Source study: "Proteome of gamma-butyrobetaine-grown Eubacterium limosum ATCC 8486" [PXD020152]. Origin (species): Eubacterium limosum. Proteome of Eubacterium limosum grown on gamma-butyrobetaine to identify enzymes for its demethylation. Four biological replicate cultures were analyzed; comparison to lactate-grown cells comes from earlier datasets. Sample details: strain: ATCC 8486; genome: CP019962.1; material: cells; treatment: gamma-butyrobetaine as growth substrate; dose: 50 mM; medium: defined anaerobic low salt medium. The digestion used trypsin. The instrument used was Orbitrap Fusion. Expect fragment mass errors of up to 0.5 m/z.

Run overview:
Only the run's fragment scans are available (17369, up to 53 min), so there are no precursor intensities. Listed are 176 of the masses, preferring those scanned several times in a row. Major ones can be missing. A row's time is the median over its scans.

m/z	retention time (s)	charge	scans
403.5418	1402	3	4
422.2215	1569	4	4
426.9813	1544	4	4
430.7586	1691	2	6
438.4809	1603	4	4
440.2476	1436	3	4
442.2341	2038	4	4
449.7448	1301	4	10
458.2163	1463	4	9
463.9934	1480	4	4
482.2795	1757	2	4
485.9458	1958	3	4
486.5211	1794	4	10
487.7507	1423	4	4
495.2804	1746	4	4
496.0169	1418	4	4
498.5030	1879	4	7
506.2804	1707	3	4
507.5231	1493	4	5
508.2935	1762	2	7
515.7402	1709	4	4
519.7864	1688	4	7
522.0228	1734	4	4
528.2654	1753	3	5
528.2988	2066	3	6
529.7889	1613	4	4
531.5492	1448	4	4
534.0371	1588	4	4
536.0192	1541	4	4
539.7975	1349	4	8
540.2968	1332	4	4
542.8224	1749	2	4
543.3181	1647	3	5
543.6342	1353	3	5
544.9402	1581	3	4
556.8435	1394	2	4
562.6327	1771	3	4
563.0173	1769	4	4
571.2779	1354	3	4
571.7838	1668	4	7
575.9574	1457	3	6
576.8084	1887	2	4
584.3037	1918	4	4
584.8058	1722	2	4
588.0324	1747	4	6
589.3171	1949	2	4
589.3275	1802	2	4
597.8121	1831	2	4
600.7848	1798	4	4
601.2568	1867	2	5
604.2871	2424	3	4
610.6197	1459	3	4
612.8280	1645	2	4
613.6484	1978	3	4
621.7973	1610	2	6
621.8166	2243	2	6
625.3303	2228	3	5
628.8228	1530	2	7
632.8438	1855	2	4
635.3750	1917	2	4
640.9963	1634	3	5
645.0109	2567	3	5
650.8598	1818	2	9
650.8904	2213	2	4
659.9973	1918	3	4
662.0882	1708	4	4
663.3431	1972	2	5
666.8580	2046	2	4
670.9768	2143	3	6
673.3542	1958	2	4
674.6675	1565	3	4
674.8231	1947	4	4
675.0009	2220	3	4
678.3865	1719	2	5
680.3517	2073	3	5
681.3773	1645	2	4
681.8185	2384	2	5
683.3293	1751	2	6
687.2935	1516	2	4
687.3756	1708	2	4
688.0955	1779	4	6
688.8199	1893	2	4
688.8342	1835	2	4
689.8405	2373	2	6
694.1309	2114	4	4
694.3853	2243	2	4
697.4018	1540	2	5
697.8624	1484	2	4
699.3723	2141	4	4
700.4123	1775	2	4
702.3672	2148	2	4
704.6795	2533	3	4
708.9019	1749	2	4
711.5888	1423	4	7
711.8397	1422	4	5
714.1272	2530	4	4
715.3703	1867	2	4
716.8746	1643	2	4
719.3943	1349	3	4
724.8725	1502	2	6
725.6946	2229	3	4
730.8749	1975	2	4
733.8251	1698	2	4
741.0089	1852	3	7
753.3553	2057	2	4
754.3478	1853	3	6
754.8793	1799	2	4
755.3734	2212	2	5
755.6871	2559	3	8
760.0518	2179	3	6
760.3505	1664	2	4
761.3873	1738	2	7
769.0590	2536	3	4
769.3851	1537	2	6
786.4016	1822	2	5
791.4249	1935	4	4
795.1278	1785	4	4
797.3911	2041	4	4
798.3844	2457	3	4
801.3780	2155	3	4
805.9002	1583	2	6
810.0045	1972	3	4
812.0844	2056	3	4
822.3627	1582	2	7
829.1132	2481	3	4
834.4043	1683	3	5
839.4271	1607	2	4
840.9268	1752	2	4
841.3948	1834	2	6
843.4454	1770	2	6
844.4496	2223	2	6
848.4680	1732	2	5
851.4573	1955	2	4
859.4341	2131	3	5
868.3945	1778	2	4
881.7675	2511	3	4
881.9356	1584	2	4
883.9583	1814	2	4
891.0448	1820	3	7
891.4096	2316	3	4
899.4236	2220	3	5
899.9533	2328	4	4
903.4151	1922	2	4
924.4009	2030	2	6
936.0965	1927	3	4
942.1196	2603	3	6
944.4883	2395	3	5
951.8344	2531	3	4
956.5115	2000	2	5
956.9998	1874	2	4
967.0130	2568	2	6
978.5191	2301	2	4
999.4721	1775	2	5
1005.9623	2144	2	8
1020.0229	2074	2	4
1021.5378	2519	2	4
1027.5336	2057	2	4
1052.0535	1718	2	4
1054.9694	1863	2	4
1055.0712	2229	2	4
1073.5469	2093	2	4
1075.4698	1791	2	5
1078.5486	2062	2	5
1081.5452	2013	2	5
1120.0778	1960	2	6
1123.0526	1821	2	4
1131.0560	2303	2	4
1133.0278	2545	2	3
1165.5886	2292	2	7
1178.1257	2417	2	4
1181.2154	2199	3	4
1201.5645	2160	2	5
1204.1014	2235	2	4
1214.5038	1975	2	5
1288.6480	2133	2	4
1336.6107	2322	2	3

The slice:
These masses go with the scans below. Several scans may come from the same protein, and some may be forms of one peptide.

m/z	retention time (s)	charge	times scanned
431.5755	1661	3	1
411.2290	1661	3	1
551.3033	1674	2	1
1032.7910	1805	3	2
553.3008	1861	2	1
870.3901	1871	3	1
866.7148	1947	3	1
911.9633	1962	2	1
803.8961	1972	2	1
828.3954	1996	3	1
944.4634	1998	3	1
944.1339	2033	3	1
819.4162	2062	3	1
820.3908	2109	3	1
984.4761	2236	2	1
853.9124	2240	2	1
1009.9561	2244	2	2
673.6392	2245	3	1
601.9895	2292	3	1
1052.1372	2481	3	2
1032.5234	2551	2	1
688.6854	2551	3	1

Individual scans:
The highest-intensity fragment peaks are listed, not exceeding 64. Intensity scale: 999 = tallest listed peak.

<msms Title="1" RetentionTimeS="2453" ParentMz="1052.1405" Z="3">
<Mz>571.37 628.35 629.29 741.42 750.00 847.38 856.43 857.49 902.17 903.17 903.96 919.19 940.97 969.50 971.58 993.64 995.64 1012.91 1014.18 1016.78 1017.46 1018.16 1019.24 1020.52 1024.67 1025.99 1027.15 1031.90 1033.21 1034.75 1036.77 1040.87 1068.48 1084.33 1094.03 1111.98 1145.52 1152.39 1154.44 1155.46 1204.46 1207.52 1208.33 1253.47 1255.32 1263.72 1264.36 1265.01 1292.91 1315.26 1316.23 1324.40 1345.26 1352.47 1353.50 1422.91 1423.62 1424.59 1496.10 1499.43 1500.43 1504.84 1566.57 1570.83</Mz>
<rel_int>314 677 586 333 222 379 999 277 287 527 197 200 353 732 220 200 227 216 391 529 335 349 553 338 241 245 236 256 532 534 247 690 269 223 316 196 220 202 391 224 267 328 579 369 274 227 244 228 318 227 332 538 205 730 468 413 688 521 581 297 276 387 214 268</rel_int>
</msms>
Match: TYGDAPEIDC[+57.0215]MVFANSGEEVLDIGNFYK
Confidence in the match: 90%
Could also be: -
From: Ribosomal protein uS12 methylthiotransferase RimO (rimO, A0AAC9QWS1)
Assigned peaks: y7 = 856.43 | y8 = 969.50 | b12 = 1352.47 | y5 = 628.35 | y23++ = 1324.40 | b12 M+1 = 1353.50 | y20++ = 1154.44 | b27++ = 1504.84 | b8 = 847.38 | b11 = 1253.47 | y18++ = 1017.46 | y6 = 741.42 | b22++ = 1207.52 | b24++ = 1292.91 | y4 = 571.37 | y16++ = 902.17 | y7 M+1 = 857.49 | b23-H2O++ = 1255.32 | y9 = 1068.48 | b23++ = 1264.36 | y23-H2O++ = 1315.26 | y20-H2O++ = 1145.52

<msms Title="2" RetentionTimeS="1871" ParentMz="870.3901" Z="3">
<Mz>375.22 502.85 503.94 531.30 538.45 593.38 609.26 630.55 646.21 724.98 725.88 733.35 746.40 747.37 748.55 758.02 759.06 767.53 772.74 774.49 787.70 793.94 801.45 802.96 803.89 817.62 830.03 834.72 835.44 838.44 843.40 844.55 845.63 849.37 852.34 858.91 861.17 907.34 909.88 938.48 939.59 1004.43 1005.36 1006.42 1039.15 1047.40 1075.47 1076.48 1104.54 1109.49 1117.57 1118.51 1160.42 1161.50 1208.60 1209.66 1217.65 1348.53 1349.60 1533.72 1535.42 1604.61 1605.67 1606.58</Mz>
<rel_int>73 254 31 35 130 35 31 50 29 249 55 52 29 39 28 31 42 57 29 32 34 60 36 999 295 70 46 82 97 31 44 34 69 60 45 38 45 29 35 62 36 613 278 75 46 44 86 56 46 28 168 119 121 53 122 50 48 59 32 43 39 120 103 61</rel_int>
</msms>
Match: unidentified

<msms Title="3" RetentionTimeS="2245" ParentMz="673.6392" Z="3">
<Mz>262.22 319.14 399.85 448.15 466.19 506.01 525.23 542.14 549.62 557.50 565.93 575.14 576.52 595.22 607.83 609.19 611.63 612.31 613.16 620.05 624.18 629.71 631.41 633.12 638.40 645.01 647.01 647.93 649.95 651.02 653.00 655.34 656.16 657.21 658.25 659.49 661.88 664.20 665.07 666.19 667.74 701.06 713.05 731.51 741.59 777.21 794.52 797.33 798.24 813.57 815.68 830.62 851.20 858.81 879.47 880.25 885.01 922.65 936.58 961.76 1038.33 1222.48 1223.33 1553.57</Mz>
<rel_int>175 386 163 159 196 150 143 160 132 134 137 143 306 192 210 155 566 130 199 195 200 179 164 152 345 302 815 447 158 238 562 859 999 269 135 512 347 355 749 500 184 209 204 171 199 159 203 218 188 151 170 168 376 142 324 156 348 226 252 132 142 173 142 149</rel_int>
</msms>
Match: SYTDEDLDVIAMAEFGSR
Confidence in the match: 99%
Could also be: -
From: TetR family transcriptional regulator (B2M23_12545, A0AAC9W346)
Assigned peaks: b11++ = 611.63 | y3 = 319.14 | b15++ = 851.20 | y16++ = 885.01 | b16++ = 879.47 | b10++ = 576.52 | y7 = 797.33 | y4 = 466.19 | y5 = 595.22 | p-H2O+++ = 667.74 | y2 = 262.22 | b11 = 1222.48 | y4-H2O = 448.15 | y14++ or b14++ = 777.21 | b14 = 1553.57 | b9 = 1038.33 | b11 M+1 = 1223.33

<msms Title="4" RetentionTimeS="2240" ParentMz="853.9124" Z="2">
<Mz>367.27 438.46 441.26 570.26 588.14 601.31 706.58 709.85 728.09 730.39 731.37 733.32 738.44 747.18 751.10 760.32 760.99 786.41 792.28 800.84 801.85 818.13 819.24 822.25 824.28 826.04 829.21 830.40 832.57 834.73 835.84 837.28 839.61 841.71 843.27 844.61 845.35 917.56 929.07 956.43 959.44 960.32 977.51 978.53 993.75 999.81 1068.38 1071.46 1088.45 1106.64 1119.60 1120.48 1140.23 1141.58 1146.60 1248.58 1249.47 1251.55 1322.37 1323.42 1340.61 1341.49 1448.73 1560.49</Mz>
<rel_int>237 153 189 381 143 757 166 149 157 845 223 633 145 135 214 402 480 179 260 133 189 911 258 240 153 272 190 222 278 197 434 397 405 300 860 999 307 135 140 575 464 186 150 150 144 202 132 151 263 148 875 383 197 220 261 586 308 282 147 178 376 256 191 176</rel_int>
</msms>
Match: EESIEYILEYAGYK
Confidence in the match: 99%
Could also be: -
From: Ribosomal protein uS12 methylthiotransferase RimO (rimO, A0AAC9QWS1)
Assigned peaks: p-H2O++ = 844.61 | y9 = 1119.60 | y7 = 843.27 | y6 = 730.39 | y5 = 601.31 | b6-H2O = 733.32 | y10 = 1248.58 | y8 = 956.43 | b8-H2O = 959.44 | y9 M+1 = 1120.48 | b5-H2O = 570.26 | b11 = 1340.61 | y10 M+1 = 1249.47 | b10-H2O = 1251.55 | b9-H2O = 1088.45 | b11 M+1 = 1341.49 | y3 = 367.27 | y6 M+1 = 731.37 | y12 = 1448.73 | b4-H2O = 441.26 | b8-H2O M+1 = 960.32 | b8 = 977.51 | b9 = 1106.64 | b5 = 588.14

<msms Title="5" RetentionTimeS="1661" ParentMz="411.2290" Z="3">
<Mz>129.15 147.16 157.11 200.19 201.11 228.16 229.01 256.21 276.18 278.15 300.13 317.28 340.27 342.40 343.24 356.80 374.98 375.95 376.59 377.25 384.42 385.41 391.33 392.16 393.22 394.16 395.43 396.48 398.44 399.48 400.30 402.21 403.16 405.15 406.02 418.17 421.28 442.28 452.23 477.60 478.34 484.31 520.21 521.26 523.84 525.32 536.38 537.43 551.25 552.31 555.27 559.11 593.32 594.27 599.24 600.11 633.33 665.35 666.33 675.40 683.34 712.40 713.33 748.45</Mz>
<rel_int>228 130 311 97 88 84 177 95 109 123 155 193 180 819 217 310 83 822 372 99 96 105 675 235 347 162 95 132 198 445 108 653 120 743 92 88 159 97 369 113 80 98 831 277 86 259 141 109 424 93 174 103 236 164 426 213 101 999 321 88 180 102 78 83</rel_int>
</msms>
Match: VRVEDIELMK
Confidence in the match: 99%
Could also be: -
From: Arginine--tRNA ligase (argS, A0AAC9QSX0)
Assigned peaks: y4 = 520.21 | p-H2O+++ = 405.15 | y3 = 391.33 | b5 = 599.24 | b6++ = 356.80 | y4 M+1 = 521.26 | y3 M+1 = 392.16 | b5 M+1 = 600.11 | y5++ = 317.28 | b7++ = 421.28 | b5++ = 300.13 | y1 = 147.16 | y2 = 278.15 | b6 = 712.40 | y5 = 633.33 | b4 = 484.31 | b2 = 256.21 | a2 = 228.16 | y6 = 748.45 | y6++ = 374.98

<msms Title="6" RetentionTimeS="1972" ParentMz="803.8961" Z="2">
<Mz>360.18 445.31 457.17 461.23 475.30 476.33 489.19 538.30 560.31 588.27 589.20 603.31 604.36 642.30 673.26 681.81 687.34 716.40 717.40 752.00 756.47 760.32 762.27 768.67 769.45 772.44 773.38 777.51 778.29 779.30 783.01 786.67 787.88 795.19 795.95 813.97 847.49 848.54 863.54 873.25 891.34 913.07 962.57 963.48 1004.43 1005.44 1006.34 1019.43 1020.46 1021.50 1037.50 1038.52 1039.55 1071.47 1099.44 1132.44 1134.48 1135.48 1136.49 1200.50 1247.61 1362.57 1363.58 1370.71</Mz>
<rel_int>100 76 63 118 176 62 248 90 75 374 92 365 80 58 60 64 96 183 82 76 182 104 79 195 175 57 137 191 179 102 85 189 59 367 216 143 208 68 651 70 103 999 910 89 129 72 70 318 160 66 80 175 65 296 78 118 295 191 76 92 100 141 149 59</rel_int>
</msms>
Match: LMDLDGDMIQNTIK
Confidence in the match: 99%
Could also be: -
From: TetR family transcriptional regulator (B2M23_12545, A0AAC9W346)
Assigned peaks: y8 = 962.57 | b5 = 588.27 | p-H2O++ = 795.19 | y5 = 603.31 | y9 = 1019.43 | y10 = 1134.48 | y7 = 847.49 | y10 M+1 = 1135.48 | y6 = 716.40 | y4 = 475.30 | y9 M+1 = 1020.46 | y12 M+1 = 1363.58 | y12 = 1362.57 | b9 = 1004.43 | b10 = 1132.44 | b7 = 760.32 | b8 = 891.34 | b3 = 360.18 | y11 = 1247.61 | b5 M+1 = 589.20 | y8 M+1 = 963.48 | y6 M+1 = 717.40 | y5 M+1 = 604.36 | a4 = 445.31 | a5 = 560.31 | b9 M+1 = 1005.44 | b8-H2O = 873.25 | y7 M+1 = 848.54 | y12++ = 681.81 | y4-H2O = 457.17 | y4 M+1 = 476.33

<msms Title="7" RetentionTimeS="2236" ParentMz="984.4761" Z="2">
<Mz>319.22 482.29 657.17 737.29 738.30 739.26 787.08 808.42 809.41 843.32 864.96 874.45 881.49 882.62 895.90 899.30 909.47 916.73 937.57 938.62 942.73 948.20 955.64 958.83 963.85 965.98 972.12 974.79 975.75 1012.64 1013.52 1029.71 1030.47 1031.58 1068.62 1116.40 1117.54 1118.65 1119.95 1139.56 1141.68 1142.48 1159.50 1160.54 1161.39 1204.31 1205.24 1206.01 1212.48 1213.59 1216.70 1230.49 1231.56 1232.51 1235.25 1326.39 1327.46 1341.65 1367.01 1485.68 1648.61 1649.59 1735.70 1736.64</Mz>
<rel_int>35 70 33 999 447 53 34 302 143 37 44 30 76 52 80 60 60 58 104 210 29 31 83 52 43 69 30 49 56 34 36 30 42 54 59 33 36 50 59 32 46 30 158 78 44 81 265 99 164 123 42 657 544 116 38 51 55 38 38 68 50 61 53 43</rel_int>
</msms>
Match: SLDVLIEEMEAPGTYSGR picked at isotope +1
Confidence in the match: 99%
Could also be: -
From: Ribosomal protein uS12 methylthiotransferase RimO (rimO, A0AAC9QWS1)
Assigned peaks: y7 = 737.29 | b11 = 1230.49 | b11 M+1 = 1231.56 | y7 M+1 = 738.30 | y8 = 808.42 | b11-H2O = 1212.48 | b10 = 1159.50 | y8 M+1 = 809.41 | b11-H2O M+1 = 1213.59 | y9 = 937.57 | b10 M+1 = 1160.54 | b8-H2O = 881.49 | y4 = 482.29 | b14 = 1485.68 | b15 M+1 = 1649.59 | b8 = 899.30 | y10 = 1068.62 | b12 = 1327.46 | b16 = 1735.70 | b8-H2O M+1 = 882.62 | y12 = 1326.39 | b15 = 1648.61 | b10-H2O = 1141.68 | b16 M+1 = 1736.64 | b9 = 1030.47 | y3 = 319.22 | b9-H2O = 1012.64 | b10-H2O M+1 = 1142.48

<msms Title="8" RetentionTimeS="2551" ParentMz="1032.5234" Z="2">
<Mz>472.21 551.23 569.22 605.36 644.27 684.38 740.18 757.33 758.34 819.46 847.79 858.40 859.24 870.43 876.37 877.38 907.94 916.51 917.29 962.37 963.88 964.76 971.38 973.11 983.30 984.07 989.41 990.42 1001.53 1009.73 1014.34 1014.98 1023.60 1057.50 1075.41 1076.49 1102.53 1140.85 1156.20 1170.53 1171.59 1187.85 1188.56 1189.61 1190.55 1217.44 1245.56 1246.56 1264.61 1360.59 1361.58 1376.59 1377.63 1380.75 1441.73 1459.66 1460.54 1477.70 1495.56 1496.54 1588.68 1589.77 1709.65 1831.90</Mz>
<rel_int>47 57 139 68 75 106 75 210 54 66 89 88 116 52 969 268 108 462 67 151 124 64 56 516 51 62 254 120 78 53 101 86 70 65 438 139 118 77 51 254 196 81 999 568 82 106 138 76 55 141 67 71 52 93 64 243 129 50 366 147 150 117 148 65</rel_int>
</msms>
Match: IIQTLDYDLIGDVENELT
Confidence in the match: 99%
Could also be: -
From: Ribosomal protein uS12 methylthiotransferase RimO (rimO, A0AAC9QWS1)
Assigned peaks: b10 = 1188.56 | y8 = 876.37 | b10 M+1 = 1189.61 | b9 = 1075.41 | y13 = 1495.56 | y8 M+1 = 877.38 | y9 = 989.41 | b10-H2O = 1170.53 | b13 = 1459.66 | b10-H2O M+1 = 1171.59 | b8 = 962.37 | b14 = 1588.68 | y15 = 1709.65 | y13 M+1 = 1496.54 | b12 = 1360.59 | b5 = 569.22 | b9 M+1 = 1076.49 | b11 = 1245.56 | b13 M+1 = 1460.54 | y9 M+1 = 990.42 | y10 = 1102.53 | b14 M+1 = 1589.77 | y8-NH3 = 859.24 | y11 = 1217.44 | b6 = 684.38 | y12 = 1380.75 | b11 M+1 = 1246.56 | p-H2O++ = 1023.60 | y5 = 605.36 | b12 M+1 = 1361.58 | b16 = 1831.90 | b9-H2O = 1057.50 | b13-H2O = 1441.73 | b5-H2O = 551.23 | y9-H2O = 971.38 | y13-H2O = 1477.70

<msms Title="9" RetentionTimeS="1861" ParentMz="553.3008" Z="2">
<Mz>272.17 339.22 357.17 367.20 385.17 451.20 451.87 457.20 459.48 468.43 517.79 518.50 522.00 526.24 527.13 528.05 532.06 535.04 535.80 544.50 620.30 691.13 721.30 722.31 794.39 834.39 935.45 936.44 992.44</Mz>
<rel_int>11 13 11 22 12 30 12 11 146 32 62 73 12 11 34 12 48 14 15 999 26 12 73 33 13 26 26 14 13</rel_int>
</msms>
Match: LGTITYYFK
Confidence in the match: 99%
Could also be: -
From: TetR family transcriptional regulator (B2M23_12545, A0AAC9W346)
Assigned peaks: p-H2O++ = 544.50 | y7-H2O++ = 459.48 | y5 = 721.30 | y5 M+1 = 722.31 | y4 = 620.30 | y6 = 834.39 | y7 = 935.45 | b4-H2O = 367.20 | y7 M+1 = 936.44 | b7-H2O = 794.39 | b4 = 385.17 | y3 = 457.20

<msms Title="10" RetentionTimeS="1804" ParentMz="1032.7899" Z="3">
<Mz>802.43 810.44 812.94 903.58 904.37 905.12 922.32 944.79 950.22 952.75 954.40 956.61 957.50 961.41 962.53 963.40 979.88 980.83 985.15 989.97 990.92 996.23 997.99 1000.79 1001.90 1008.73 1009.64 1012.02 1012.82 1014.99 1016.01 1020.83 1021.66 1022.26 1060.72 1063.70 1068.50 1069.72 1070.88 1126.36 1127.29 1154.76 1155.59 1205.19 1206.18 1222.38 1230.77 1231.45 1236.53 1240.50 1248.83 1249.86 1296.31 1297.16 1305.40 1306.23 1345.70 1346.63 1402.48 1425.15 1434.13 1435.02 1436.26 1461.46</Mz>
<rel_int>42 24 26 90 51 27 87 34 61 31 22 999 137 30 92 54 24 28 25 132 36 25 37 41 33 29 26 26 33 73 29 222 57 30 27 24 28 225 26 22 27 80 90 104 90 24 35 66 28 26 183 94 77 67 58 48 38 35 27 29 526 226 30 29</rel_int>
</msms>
Match: unidentified

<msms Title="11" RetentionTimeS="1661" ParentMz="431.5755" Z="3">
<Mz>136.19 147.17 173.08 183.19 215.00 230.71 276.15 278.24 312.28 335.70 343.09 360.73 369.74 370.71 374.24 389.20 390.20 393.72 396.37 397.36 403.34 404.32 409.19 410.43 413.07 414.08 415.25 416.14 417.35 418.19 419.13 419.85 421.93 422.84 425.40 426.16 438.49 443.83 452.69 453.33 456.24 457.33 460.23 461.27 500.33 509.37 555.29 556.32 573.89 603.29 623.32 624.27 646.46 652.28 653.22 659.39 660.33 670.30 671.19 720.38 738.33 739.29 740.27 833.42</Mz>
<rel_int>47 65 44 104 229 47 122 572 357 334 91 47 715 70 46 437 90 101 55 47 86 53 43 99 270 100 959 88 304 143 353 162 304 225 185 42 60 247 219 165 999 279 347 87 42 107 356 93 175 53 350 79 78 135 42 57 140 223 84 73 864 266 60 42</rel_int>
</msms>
Match: KDVLVDYALEK
Confidence in the match: 99%
Could also be: -
From: Arginine--tRNA ligase (argS, A0AAC9QSX0)
Assigned peaks: b4 = 456.24 | y6 = 738.33 | y6++ = 369.74 | b5++ = 278.24 | y3 = 389.20 | y5++ = 312.28 | b5 = 555.29 | y7++ = 419.13 | y5 = 623.32 | y4 = 460.23 | b6++ = 335.70 | b7++ = 417.35 | b4 M+1 = 457.33 | y6 M+1 = 739.29 | b8-H2O++ = 443.83 | b6 = 670.30 | b8++ = 452.69 | b10++ or y10-H2O++ = 573.89 | b6-H2O = 652.28 | y2 = 276.15 | b9++ = 509.37 | b5 M+1 = 556.32 | b3 = 343.09 | y3 M+1 = 390.20 | y4 M+1 = 461.27 | b6 M+1 = 671.19 | y5 M+1 = 624.27 | y1 = 147.17 | y6-H2O++ = 360.73 | y4++ = 230.71 | immonium Y = 136.19 | b9-H2O++ = 500.33 | b7 = 833.42 | b6-H2O M+1 = 653.22

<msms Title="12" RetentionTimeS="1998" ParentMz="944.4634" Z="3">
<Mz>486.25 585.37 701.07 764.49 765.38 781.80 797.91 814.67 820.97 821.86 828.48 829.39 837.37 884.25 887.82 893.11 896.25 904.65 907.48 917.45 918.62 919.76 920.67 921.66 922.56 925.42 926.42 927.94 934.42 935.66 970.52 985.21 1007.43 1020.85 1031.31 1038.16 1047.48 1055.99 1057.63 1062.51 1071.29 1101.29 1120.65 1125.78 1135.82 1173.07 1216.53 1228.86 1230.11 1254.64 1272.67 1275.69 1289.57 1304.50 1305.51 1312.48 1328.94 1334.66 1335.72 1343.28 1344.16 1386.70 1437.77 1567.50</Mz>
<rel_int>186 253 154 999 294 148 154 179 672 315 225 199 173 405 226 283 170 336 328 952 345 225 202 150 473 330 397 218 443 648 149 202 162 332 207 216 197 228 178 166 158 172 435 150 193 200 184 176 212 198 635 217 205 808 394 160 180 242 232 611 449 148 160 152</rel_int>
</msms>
Match: VFESEEAAQEAINNDEINAGDVVVIR
Confidence in the match: 90%
Could also be: -
From: Dihydroxy-acid dehydratase (ilvD, A0ABT5USW9)
Assigned peaks: y14++ = 764.49 | b12 = 1304.50 | y15++ = 820.97 | b24++ = 1272.67 | y21++ or b10 = 1120.65 | b12 M+1 = 1305.51 | y19++ = 1020.85 | y5 = 585.37 | y20++ = 1055.99 | y8 = 828.48 | b19++ = 1038.16 | y18++ = 985.21 | y4 = 486.25 | b20-H2O++ = 1057.63 | y23++ = 1228.86 | b13-H2O++ = 701.07

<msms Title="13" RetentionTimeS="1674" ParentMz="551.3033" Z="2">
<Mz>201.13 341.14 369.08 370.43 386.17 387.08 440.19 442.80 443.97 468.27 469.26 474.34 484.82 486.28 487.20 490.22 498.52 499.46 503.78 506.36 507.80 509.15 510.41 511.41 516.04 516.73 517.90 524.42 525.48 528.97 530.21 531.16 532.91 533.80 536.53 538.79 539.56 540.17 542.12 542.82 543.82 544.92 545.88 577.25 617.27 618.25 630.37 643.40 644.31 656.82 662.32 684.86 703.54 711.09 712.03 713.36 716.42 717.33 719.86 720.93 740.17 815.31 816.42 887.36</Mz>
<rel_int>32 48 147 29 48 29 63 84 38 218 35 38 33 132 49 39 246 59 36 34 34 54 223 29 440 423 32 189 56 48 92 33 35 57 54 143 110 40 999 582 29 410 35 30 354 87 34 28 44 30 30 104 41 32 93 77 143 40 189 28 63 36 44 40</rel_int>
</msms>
Match: QSAVVPEMLK
Confidence in the match: 99%
Could also be: -
From: Dihydroxy-acid dehydratase (ilvD, A0ABT5USW9)
Assigned peaks: p-H2O++ = 542.12 | y5 = 617.27 | b5-NH3 = 468.27 | b4-NH3 = 369.08 | y6 = 716.42 | y5 M+1 = 618.25 | b4 = 386.17 | y6 M+1 = 717.33 | b5-NH3 M+1 = 469.26

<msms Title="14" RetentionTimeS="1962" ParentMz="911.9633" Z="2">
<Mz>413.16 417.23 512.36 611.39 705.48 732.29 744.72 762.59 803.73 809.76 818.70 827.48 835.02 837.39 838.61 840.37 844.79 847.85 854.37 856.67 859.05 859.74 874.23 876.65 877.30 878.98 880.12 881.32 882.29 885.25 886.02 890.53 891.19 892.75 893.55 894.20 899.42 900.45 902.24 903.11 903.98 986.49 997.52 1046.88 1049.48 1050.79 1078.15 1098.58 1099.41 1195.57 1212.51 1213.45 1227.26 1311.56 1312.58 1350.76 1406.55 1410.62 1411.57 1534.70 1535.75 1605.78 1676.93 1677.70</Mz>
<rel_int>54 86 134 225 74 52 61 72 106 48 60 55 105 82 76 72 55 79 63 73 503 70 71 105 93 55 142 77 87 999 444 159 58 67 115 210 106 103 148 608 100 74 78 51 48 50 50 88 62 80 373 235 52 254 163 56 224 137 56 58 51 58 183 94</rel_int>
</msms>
Match: AEVIVVNTC[+57.0215]C[+57.0215]FIQAAK
Confidence in the match: 99%
Could also be: -
From: Ribosomal protein uS12 methylthiotransferase RimO (rimO, A0AAC9QWS1)
Assigned peaks: p-H2O++ = 903.11 | y10 = 1212.51 | y11 = 1311.56 | y10 M+1 = 1213.45 | b6 = 611.39 | b12 = 1406.55 | y11 M+1 = 1312.58 | y12 = 1410.62 | b5 = 512.36 | y15++ = 876.65 | y9 = 1098.58 | y4 = 417.23 | y7 = 837.39 | y10-NH3 = 1195.57 | y8 = 997.52 | b9 = 986.49 | y13++ = 762.59 | y9 M+1 = 1099.41 | b13 = 1534.70 | y12 M+1 = 1411.57 | b4 = 413.16 | b13 M+1 = 1535.75

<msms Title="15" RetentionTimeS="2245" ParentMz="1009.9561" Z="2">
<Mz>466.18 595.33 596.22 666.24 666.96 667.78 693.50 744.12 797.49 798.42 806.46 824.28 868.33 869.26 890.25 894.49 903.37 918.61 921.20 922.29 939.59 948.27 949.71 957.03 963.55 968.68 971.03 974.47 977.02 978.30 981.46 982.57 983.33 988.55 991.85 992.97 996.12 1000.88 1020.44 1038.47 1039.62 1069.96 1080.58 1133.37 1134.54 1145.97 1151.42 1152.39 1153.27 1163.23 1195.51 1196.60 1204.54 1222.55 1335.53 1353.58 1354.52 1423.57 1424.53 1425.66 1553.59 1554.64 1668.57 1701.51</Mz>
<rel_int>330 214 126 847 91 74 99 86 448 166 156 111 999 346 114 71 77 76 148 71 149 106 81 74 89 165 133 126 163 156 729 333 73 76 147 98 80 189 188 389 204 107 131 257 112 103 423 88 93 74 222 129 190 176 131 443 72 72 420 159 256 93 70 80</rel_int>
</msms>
Same neutral mass as scan 3, in a different charge state and at about the same time. The peaks in common include scan 3's b9, b11, b14, y4, y5 and y7.
Match: SYTDEDLDVIAMAEFGSR
Confidence in the match: 99%
Could also be: -
From: TetR family transcriptional regulator (B2M23_12545, A0AAC9W346)
Assigned peaks: y8 = 868.33 | y6 = 666.24 | y9 = 981.46 | y7 = 797.49 | b12 = 1353.58 | b10 = 1151.42 | b13 = 1424.53 | b9 = 1038.47 | y8 M+1 = 869.26 | y9 M+1 = 982.57 | y4 = 466.18 | b10-H2O = 1133.37 | b14 = 1553.59 | y11 = 1195.51 | y5 = 595.33 | b9 M+1 = 1039.62 | b11-H2O = 1204.54 | p-H2O++ = 1000.88 | b9-H2O = 1020.44 | b11 = 1222.55 | y7 M+1 = 798.42 | b13 M+1 = 1425.66 | b8-H2O = 921.20 | y10 = 1080.58 | b12-H2O = 1335.53 | y11 M+1 = 1196.60 | b10-H2O M+1 = 1134.54 | b7 = 824.28 | b14 M+1 = 1554.64 | b10 M+1 = 1152.39 | b12 M+1 = 1354.52 | y13 = 1423.57

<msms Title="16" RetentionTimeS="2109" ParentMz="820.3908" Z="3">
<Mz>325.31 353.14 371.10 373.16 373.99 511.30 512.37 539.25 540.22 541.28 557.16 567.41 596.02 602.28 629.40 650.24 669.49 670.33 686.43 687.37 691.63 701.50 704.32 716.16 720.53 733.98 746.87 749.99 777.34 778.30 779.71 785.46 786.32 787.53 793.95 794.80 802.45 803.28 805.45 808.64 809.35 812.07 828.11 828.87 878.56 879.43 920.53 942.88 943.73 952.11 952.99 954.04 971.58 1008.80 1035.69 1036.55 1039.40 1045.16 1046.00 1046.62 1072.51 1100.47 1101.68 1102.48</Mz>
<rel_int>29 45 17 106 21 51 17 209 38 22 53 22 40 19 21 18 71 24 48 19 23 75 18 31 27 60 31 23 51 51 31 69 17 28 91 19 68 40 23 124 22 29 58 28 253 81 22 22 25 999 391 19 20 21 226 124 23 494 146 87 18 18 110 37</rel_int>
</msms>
Match: EGALWFTTSEFGC[+57.0215]EKDDVLVR
Confidence in the match: 99%
Could also be: -
From: Arginine--tRNA ligase (argS, A0AAC9QSX0)
Assigned peaks: y16++ = 952.11 | y17++ = 1045.16 | y15++ = 878.56 | b5-H2O = 539.25 | b14++ = 808.64 | y18++ = 1101.68 | y11++ = 669.49 | y12++ = 733.98 | y14++ = 828.11 | b5 = 557.16 | b6-H2O = 686.43 | y10++ = 596.02 | b5-H2O M+1 = 540.22 | b7 = 805.45 | b6-H2O M+1 = 687.37

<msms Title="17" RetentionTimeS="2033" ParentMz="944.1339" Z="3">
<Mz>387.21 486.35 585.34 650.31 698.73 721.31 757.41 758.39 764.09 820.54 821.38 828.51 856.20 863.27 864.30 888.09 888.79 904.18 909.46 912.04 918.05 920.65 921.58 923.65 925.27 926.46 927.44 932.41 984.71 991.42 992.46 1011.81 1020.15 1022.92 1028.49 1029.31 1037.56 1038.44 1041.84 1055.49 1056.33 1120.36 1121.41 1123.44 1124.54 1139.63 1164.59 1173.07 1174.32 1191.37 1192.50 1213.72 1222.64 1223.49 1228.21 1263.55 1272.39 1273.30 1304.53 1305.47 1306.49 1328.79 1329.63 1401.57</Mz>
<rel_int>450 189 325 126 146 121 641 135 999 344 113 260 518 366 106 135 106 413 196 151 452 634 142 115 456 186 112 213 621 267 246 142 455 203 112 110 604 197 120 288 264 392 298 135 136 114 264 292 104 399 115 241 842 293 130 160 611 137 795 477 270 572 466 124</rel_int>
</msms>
Match: VFESEEAAQEAINNDQINAGDVVVIR
Confidence in the match: 99%
Could also be: -
From: a variant or close relative of Dihydroxy-acid dehydratase (ilvD, A0ABT5USW9)
Assigned peaks: y14++ = 764.09 | b23++ = 1222.64 | b12 = 1304.53 | y7 = 757.41 | y17++ = 920.65 | y18++ = 984.71 | b24++ = 1272.39 | b19++ = 1037.56 | b25++ = 1328.79 | y16++ = 856.20 | b12 M+1 = 1305.47 | y19++ = 1020.15 | y3 = 387.21 | b11 = 1191.37 | b10 or y21++ = 1120.36 | b8 = 863.27 | y15++ = 820.54 | y5 = 585.34 | b22++ = 1173.07 | y10 or y20++ = 1055.49 | b9 = 991.42 | y8 = 828.51 | b23-H2O++ = 1213.72 | y4 = 486.35 | y7 M+1 = 758.39 | b21++ = 1123.44 | y23++ = 1228.21 | b13-NH3 = 1401.57 | b6 = 721.31 | b11 M+1 = 1192.50 | b19-H2O++ = 1028.49 | b16++ = 888.79 | b8 M+1 = 864.30

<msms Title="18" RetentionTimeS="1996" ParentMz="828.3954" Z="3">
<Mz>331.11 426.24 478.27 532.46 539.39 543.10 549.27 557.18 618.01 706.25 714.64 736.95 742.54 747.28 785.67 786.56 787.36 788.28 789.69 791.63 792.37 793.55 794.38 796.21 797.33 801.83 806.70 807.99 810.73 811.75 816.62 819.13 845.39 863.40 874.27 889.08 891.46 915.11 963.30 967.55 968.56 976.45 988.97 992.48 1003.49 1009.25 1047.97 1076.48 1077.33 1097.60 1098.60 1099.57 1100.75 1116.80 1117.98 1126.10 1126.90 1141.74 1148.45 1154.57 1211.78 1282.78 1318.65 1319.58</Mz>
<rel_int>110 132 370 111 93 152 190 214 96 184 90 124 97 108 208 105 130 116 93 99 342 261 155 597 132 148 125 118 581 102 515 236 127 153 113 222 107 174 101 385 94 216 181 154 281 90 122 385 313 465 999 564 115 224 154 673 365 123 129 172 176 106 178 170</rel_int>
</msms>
Match: WNEIYGQQEGITAEANEAFVGR picked at isotope +1
Confidence in the match: 99%
Could also be: -
From: Ribosomal protein uS12 methylthiotransferase RimO (rimO, A0AAC9QWS1)
Assigned peaks: b20++ = 1126.10 | y15++ = 796.21 | b14++ = 810.73 | b17++ = 967.55 | b19++ = 1076.48 | y4 = 478.27 | y7 = 792.37 | y17++ = 889.08 | y5 = 549.27 | b5 = 706.25 | b11 = 1318.65 | b21++ = 1154.57 | b11 M+1 = 1319.58 | y9 = 992.48 | y8 = 863.40 | b9 = 1148.45 | y8-H2O = 845.39 | b13-H2O++ = 736.95 | y10++ = 532.46 | y3 = 331.11 | b7 = 891.46

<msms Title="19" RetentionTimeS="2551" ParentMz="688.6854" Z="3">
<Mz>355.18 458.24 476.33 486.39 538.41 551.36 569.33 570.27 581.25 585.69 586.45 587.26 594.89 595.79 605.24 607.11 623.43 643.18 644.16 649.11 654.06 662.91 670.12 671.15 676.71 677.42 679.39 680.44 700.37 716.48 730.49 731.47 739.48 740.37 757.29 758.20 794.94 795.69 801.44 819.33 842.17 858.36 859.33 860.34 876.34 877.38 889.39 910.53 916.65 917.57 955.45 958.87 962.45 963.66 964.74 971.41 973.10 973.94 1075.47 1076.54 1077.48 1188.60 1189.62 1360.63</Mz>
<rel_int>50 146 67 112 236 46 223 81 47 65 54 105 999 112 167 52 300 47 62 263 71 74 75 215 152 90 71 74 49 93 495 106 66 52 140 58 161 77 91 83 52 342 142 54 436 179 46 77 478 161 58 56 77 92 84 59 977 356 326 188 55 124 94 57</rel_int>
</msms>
Same neutral mass as scan 8, at another charge and at about the same time. Shared peaks include that scan's b5, b8, b9, b10, b12, y5 and y8.
Match: IIQTLDYDLIGDVENELT
Confidence in the match: 99%
Could also be: -
From: Ribosomal protein uS12 methylthiotransferase RimO (rimO, A0AAC9QWS1)
Assigned peaks: b10++ = 594.89 | b17++ = 973.10 | b13++ = 730.49 | b16++ = 916.65 | y8 = 876.34 | y8-H2O = 858.36 | b9 = 1075.47 | b11++ = 623.43 | b9++ = 538.41 | b5 = 569.33 | b9 M+1 = 1076.54 | y8 M+1 = 877.38 | y5 = 605.24 | b14++ = 794.94 | y4-H2O = 458.24 | b10 = 1188.60 | y5-H2O = 587.26 | b10 M+1 = 1189.62 | y7 = 819.33 | b5 M+1 = 570.27 | b8 = 962.45 | y4 = 476.33 | y9-H2O = 971.41 | b12 = 1360.63 | b3 = 355.18 | b5-H2O = 551.36

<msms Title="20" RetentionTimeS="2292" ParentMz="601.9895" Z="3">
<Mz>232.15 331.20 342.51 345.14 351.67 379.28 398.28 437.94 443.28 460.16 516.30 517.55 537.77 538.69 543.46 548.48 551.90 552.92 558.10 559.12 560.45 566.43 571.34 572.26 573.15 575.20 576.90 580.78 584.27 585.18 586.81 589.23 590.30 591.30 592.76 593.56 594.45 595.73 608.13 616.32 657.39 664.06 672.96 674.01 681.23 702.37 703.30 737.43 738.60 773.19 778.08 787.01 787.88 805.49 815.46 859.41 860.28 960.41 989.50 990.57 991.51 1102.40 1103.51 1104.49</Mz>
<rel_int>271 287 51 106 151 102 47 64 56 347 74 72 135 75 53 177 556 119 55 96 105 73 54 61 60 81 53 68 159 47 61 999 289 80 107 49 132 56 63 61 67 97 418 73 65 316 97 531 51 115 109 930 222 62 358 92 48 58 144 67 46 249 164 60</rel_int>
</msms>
Match: KGEMITLTDLIEEVGR
Confidence in the match: 99%
Could also be: -
From: Arginine--tRNA ligase (argS, A0AAC9QSX0)
Assigned peaks: y5 = 589.23 | b14++ = 787.01 | b10++ = 551.90 | b13++ = 737.43 | b12++ = 672.96 | y7 = 815.46 | y4 = 460.16 | y6 = 702.37 | y5 M+1 = 590.30 | y3 = 331.20 | y2 = 232.15 | y6++ = 351.67 | b9 = 989.50 | b14-H2O++ = 778.08 | b12-H2O++ = 664.06 | y6 M+1 = 703.30 | y9++ = 516.30 | b9 M+1 = 990.57 | b8++ = 437.94 | y5-NH3 = 572.26 | y4-NH3 = 443.28 | y5-H2O = 571.34

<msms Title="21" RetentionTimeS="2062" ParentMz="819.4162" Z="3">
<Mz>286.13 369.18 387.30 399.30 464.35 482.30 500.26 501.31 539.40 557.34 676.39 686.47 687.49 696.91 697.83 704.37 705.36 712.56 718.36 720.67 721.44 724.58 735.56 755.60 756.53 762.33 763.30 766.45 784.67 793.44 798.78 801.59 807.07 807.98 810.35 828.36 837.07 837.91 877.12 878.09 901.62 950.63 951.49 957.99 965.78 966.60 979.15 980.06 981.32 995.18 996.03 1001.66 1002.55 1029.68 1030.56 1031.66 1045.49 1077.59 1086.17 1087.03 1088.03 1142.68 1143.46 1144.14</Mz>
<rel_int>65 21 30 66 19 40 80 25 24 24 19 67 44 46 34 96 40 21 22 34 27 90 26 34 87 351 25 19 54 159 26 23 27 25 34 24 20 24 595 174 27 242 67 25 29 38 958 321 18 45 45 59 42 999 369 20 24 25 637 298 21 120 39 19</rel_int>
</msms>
Match: TAIITGFPGETEEDHEGLLASLR
Confidence in the match: 90%
Could also be: -
From: Ribosomal protein uS12 methylthiotransferase RimO (rimO, A0AAC9QWS1)
Assigned peaks: y19++ = 1029.68 | y18++ = 979.15 | y20++ = 1086.17 | y16++ = 877.12 | y21+++ = 762.33 | y17++ = 950.63 | y21++ = 1142.68 | b7 = 704.37 | y20+++ = 724.58 | b5 = 500.26 | b4 = 399.30 | b3 = 286.13 | b5-H2O = 482.30 | b7 M+1 = 705.36 | y13++ = 735.56 | b5 M+1 = 501.31 | y15++ = 828.36 | b6 = 557.34

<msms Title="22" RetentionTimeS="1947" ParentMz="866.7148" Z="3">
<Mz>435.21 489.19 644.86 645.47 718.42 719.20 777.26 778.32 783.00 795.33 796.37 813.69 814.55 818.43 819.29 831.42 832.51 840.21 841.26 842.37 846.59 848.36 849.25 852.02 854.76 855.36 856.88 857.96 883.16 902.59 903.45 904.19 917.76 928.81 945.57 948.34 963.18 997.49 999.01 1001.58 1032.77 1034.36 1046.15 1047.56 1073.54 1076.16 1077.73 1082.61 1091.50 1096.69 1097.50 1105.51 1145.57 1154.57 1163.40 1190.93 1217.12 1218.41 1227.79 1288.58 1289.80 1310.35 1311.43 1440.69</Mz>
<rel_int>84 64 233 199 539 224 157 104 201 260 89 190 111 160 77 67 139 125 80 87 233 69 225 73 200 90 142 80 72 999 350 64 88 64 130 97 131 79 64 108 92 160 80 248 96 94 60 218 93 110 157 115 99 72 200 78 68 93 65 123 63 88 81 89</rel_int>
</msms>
Match: YSQEEGTPAAEFPDQVDEAVMER
Confidence in the match: 99%
Could also be: -
From: Ribosomal protein uS12 methylthiotransferase RimO (rimO, A0AAC9QWS1)
Assigned peaks: y16++ = 902.59 | y12++ = 718.42 | b7 = 795.33 | y11++ = 644.86 | y7 = 849.25 | b20++ = 1082.61 | y13++ = 783.00 | b11 = 1163.40 | b10 = 1034.36 | y14++ = 818.43 | b7-H2O = 777.26 | b9 = 963.18 | y11 = 1288.58 | y8 = 948.34 | b20-H2O++ = 1073.54 | y22++ = 1218.41 | b19++ = 1032.77 | b7 M+1 = 796.37 | b12 = 1310.35 | y3 = 435.21 | b12 M+1 = 1311.43 | y19++ = 1046.15 | b18++ = 997.49 | y7-H2O = 831.42

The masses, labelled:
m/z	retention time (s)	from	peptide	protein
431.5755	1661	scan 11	KDVLVDYALEK	argS
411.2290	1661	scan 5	VRVEDIELMK	argS
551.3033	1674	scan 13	QSAVVPEMLK	ilvD
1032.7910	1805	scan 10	unknown	-
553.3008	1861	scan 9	LGTITYYFK	TetR family transcriptional regulator (A0AAC9W346)
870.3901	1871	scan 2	unknown	-
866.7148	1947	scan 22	YSQEEGTPAAEFPDQVDEAVMER	rimO
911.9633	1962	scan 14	AEVIVVNTC[+57.0215]C[+57.0215]FIQAAK	rimO
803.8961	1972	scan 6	LMDLDGDMIQNTIK	TetR family transcriptional regulator (A0AAC9W346)
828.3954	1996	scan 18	WNEIYGQQEGITAEANEAFVGR picked at isotope +1	rimO
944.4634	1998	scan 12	VFESEEAAQEAINNDEINAGDVVVIR	ilvD
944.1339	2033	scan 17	VFESEEAAQEAINNDQINAGDVVVIR	a variant or close relative of ilvD
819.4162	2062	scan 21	TAIITGFPGETEEDHEGLLASLR	rimO
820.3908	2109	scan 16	EGALWFTTSEFGC[+57.0215]EKDDVLVR	argS
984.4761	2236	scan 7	SLDVLIEEMEAPGTYSGR picked at isotope +1	rimO
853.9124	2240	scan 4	EESIEYILEYAGYK	rimO
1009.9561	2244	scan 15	SYTDEDLDVIAMAEFGSR	TetR family transcriptional regulator (A0AAC9W346)
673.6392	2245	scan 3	SYTDEDLDVIAMAEFGSR	TetR family transcriptional regulator (A0AAC9W346)
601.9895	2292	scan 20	KGEMITLTDLIEEVGR	argS
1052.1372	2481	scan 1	TYGDAPEIDC[+57.0215]MVFANSGEEVLDIGNFYK	rimO
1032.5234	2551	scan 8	IIQTLDYDLIGDVENELT	rimO
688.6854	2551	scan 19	IIQTLDYDLIGDVENELT	rimO

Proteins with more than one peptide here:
- Scans 1, 4, 7, 8, 14, 18, 19, 21 and 22: 8 peptides of Ribosomal protein uS12 methylthiotransferase RimO (rimO, A0AAC9QWS1). These scans cover residues 39-68, 301-323, 335-357, 359-426 and 429-446 of its 446 residues.
- Scans 3, 6, 9 and 15: 3 peptides of TetR family transcriptional regulator (B2M23_12545, A0AAC9W346). These scans cover residues 44-52, 139-156 and 186-199 of its 217 residues.
- Scans 5, 11, 16 and 20: 4 peptides of Arginine--tRNA ligase (argS, A0AAC9QSX0). These scans cover residues 239-249, 297-317, 396-411 and 526-535 of its 563 residues.
- Scans 12, 13 and 17: 3 peptides of Dihydroxy-acid dehydratase (ilvD, A0ABT5USW9) or of its close relatives.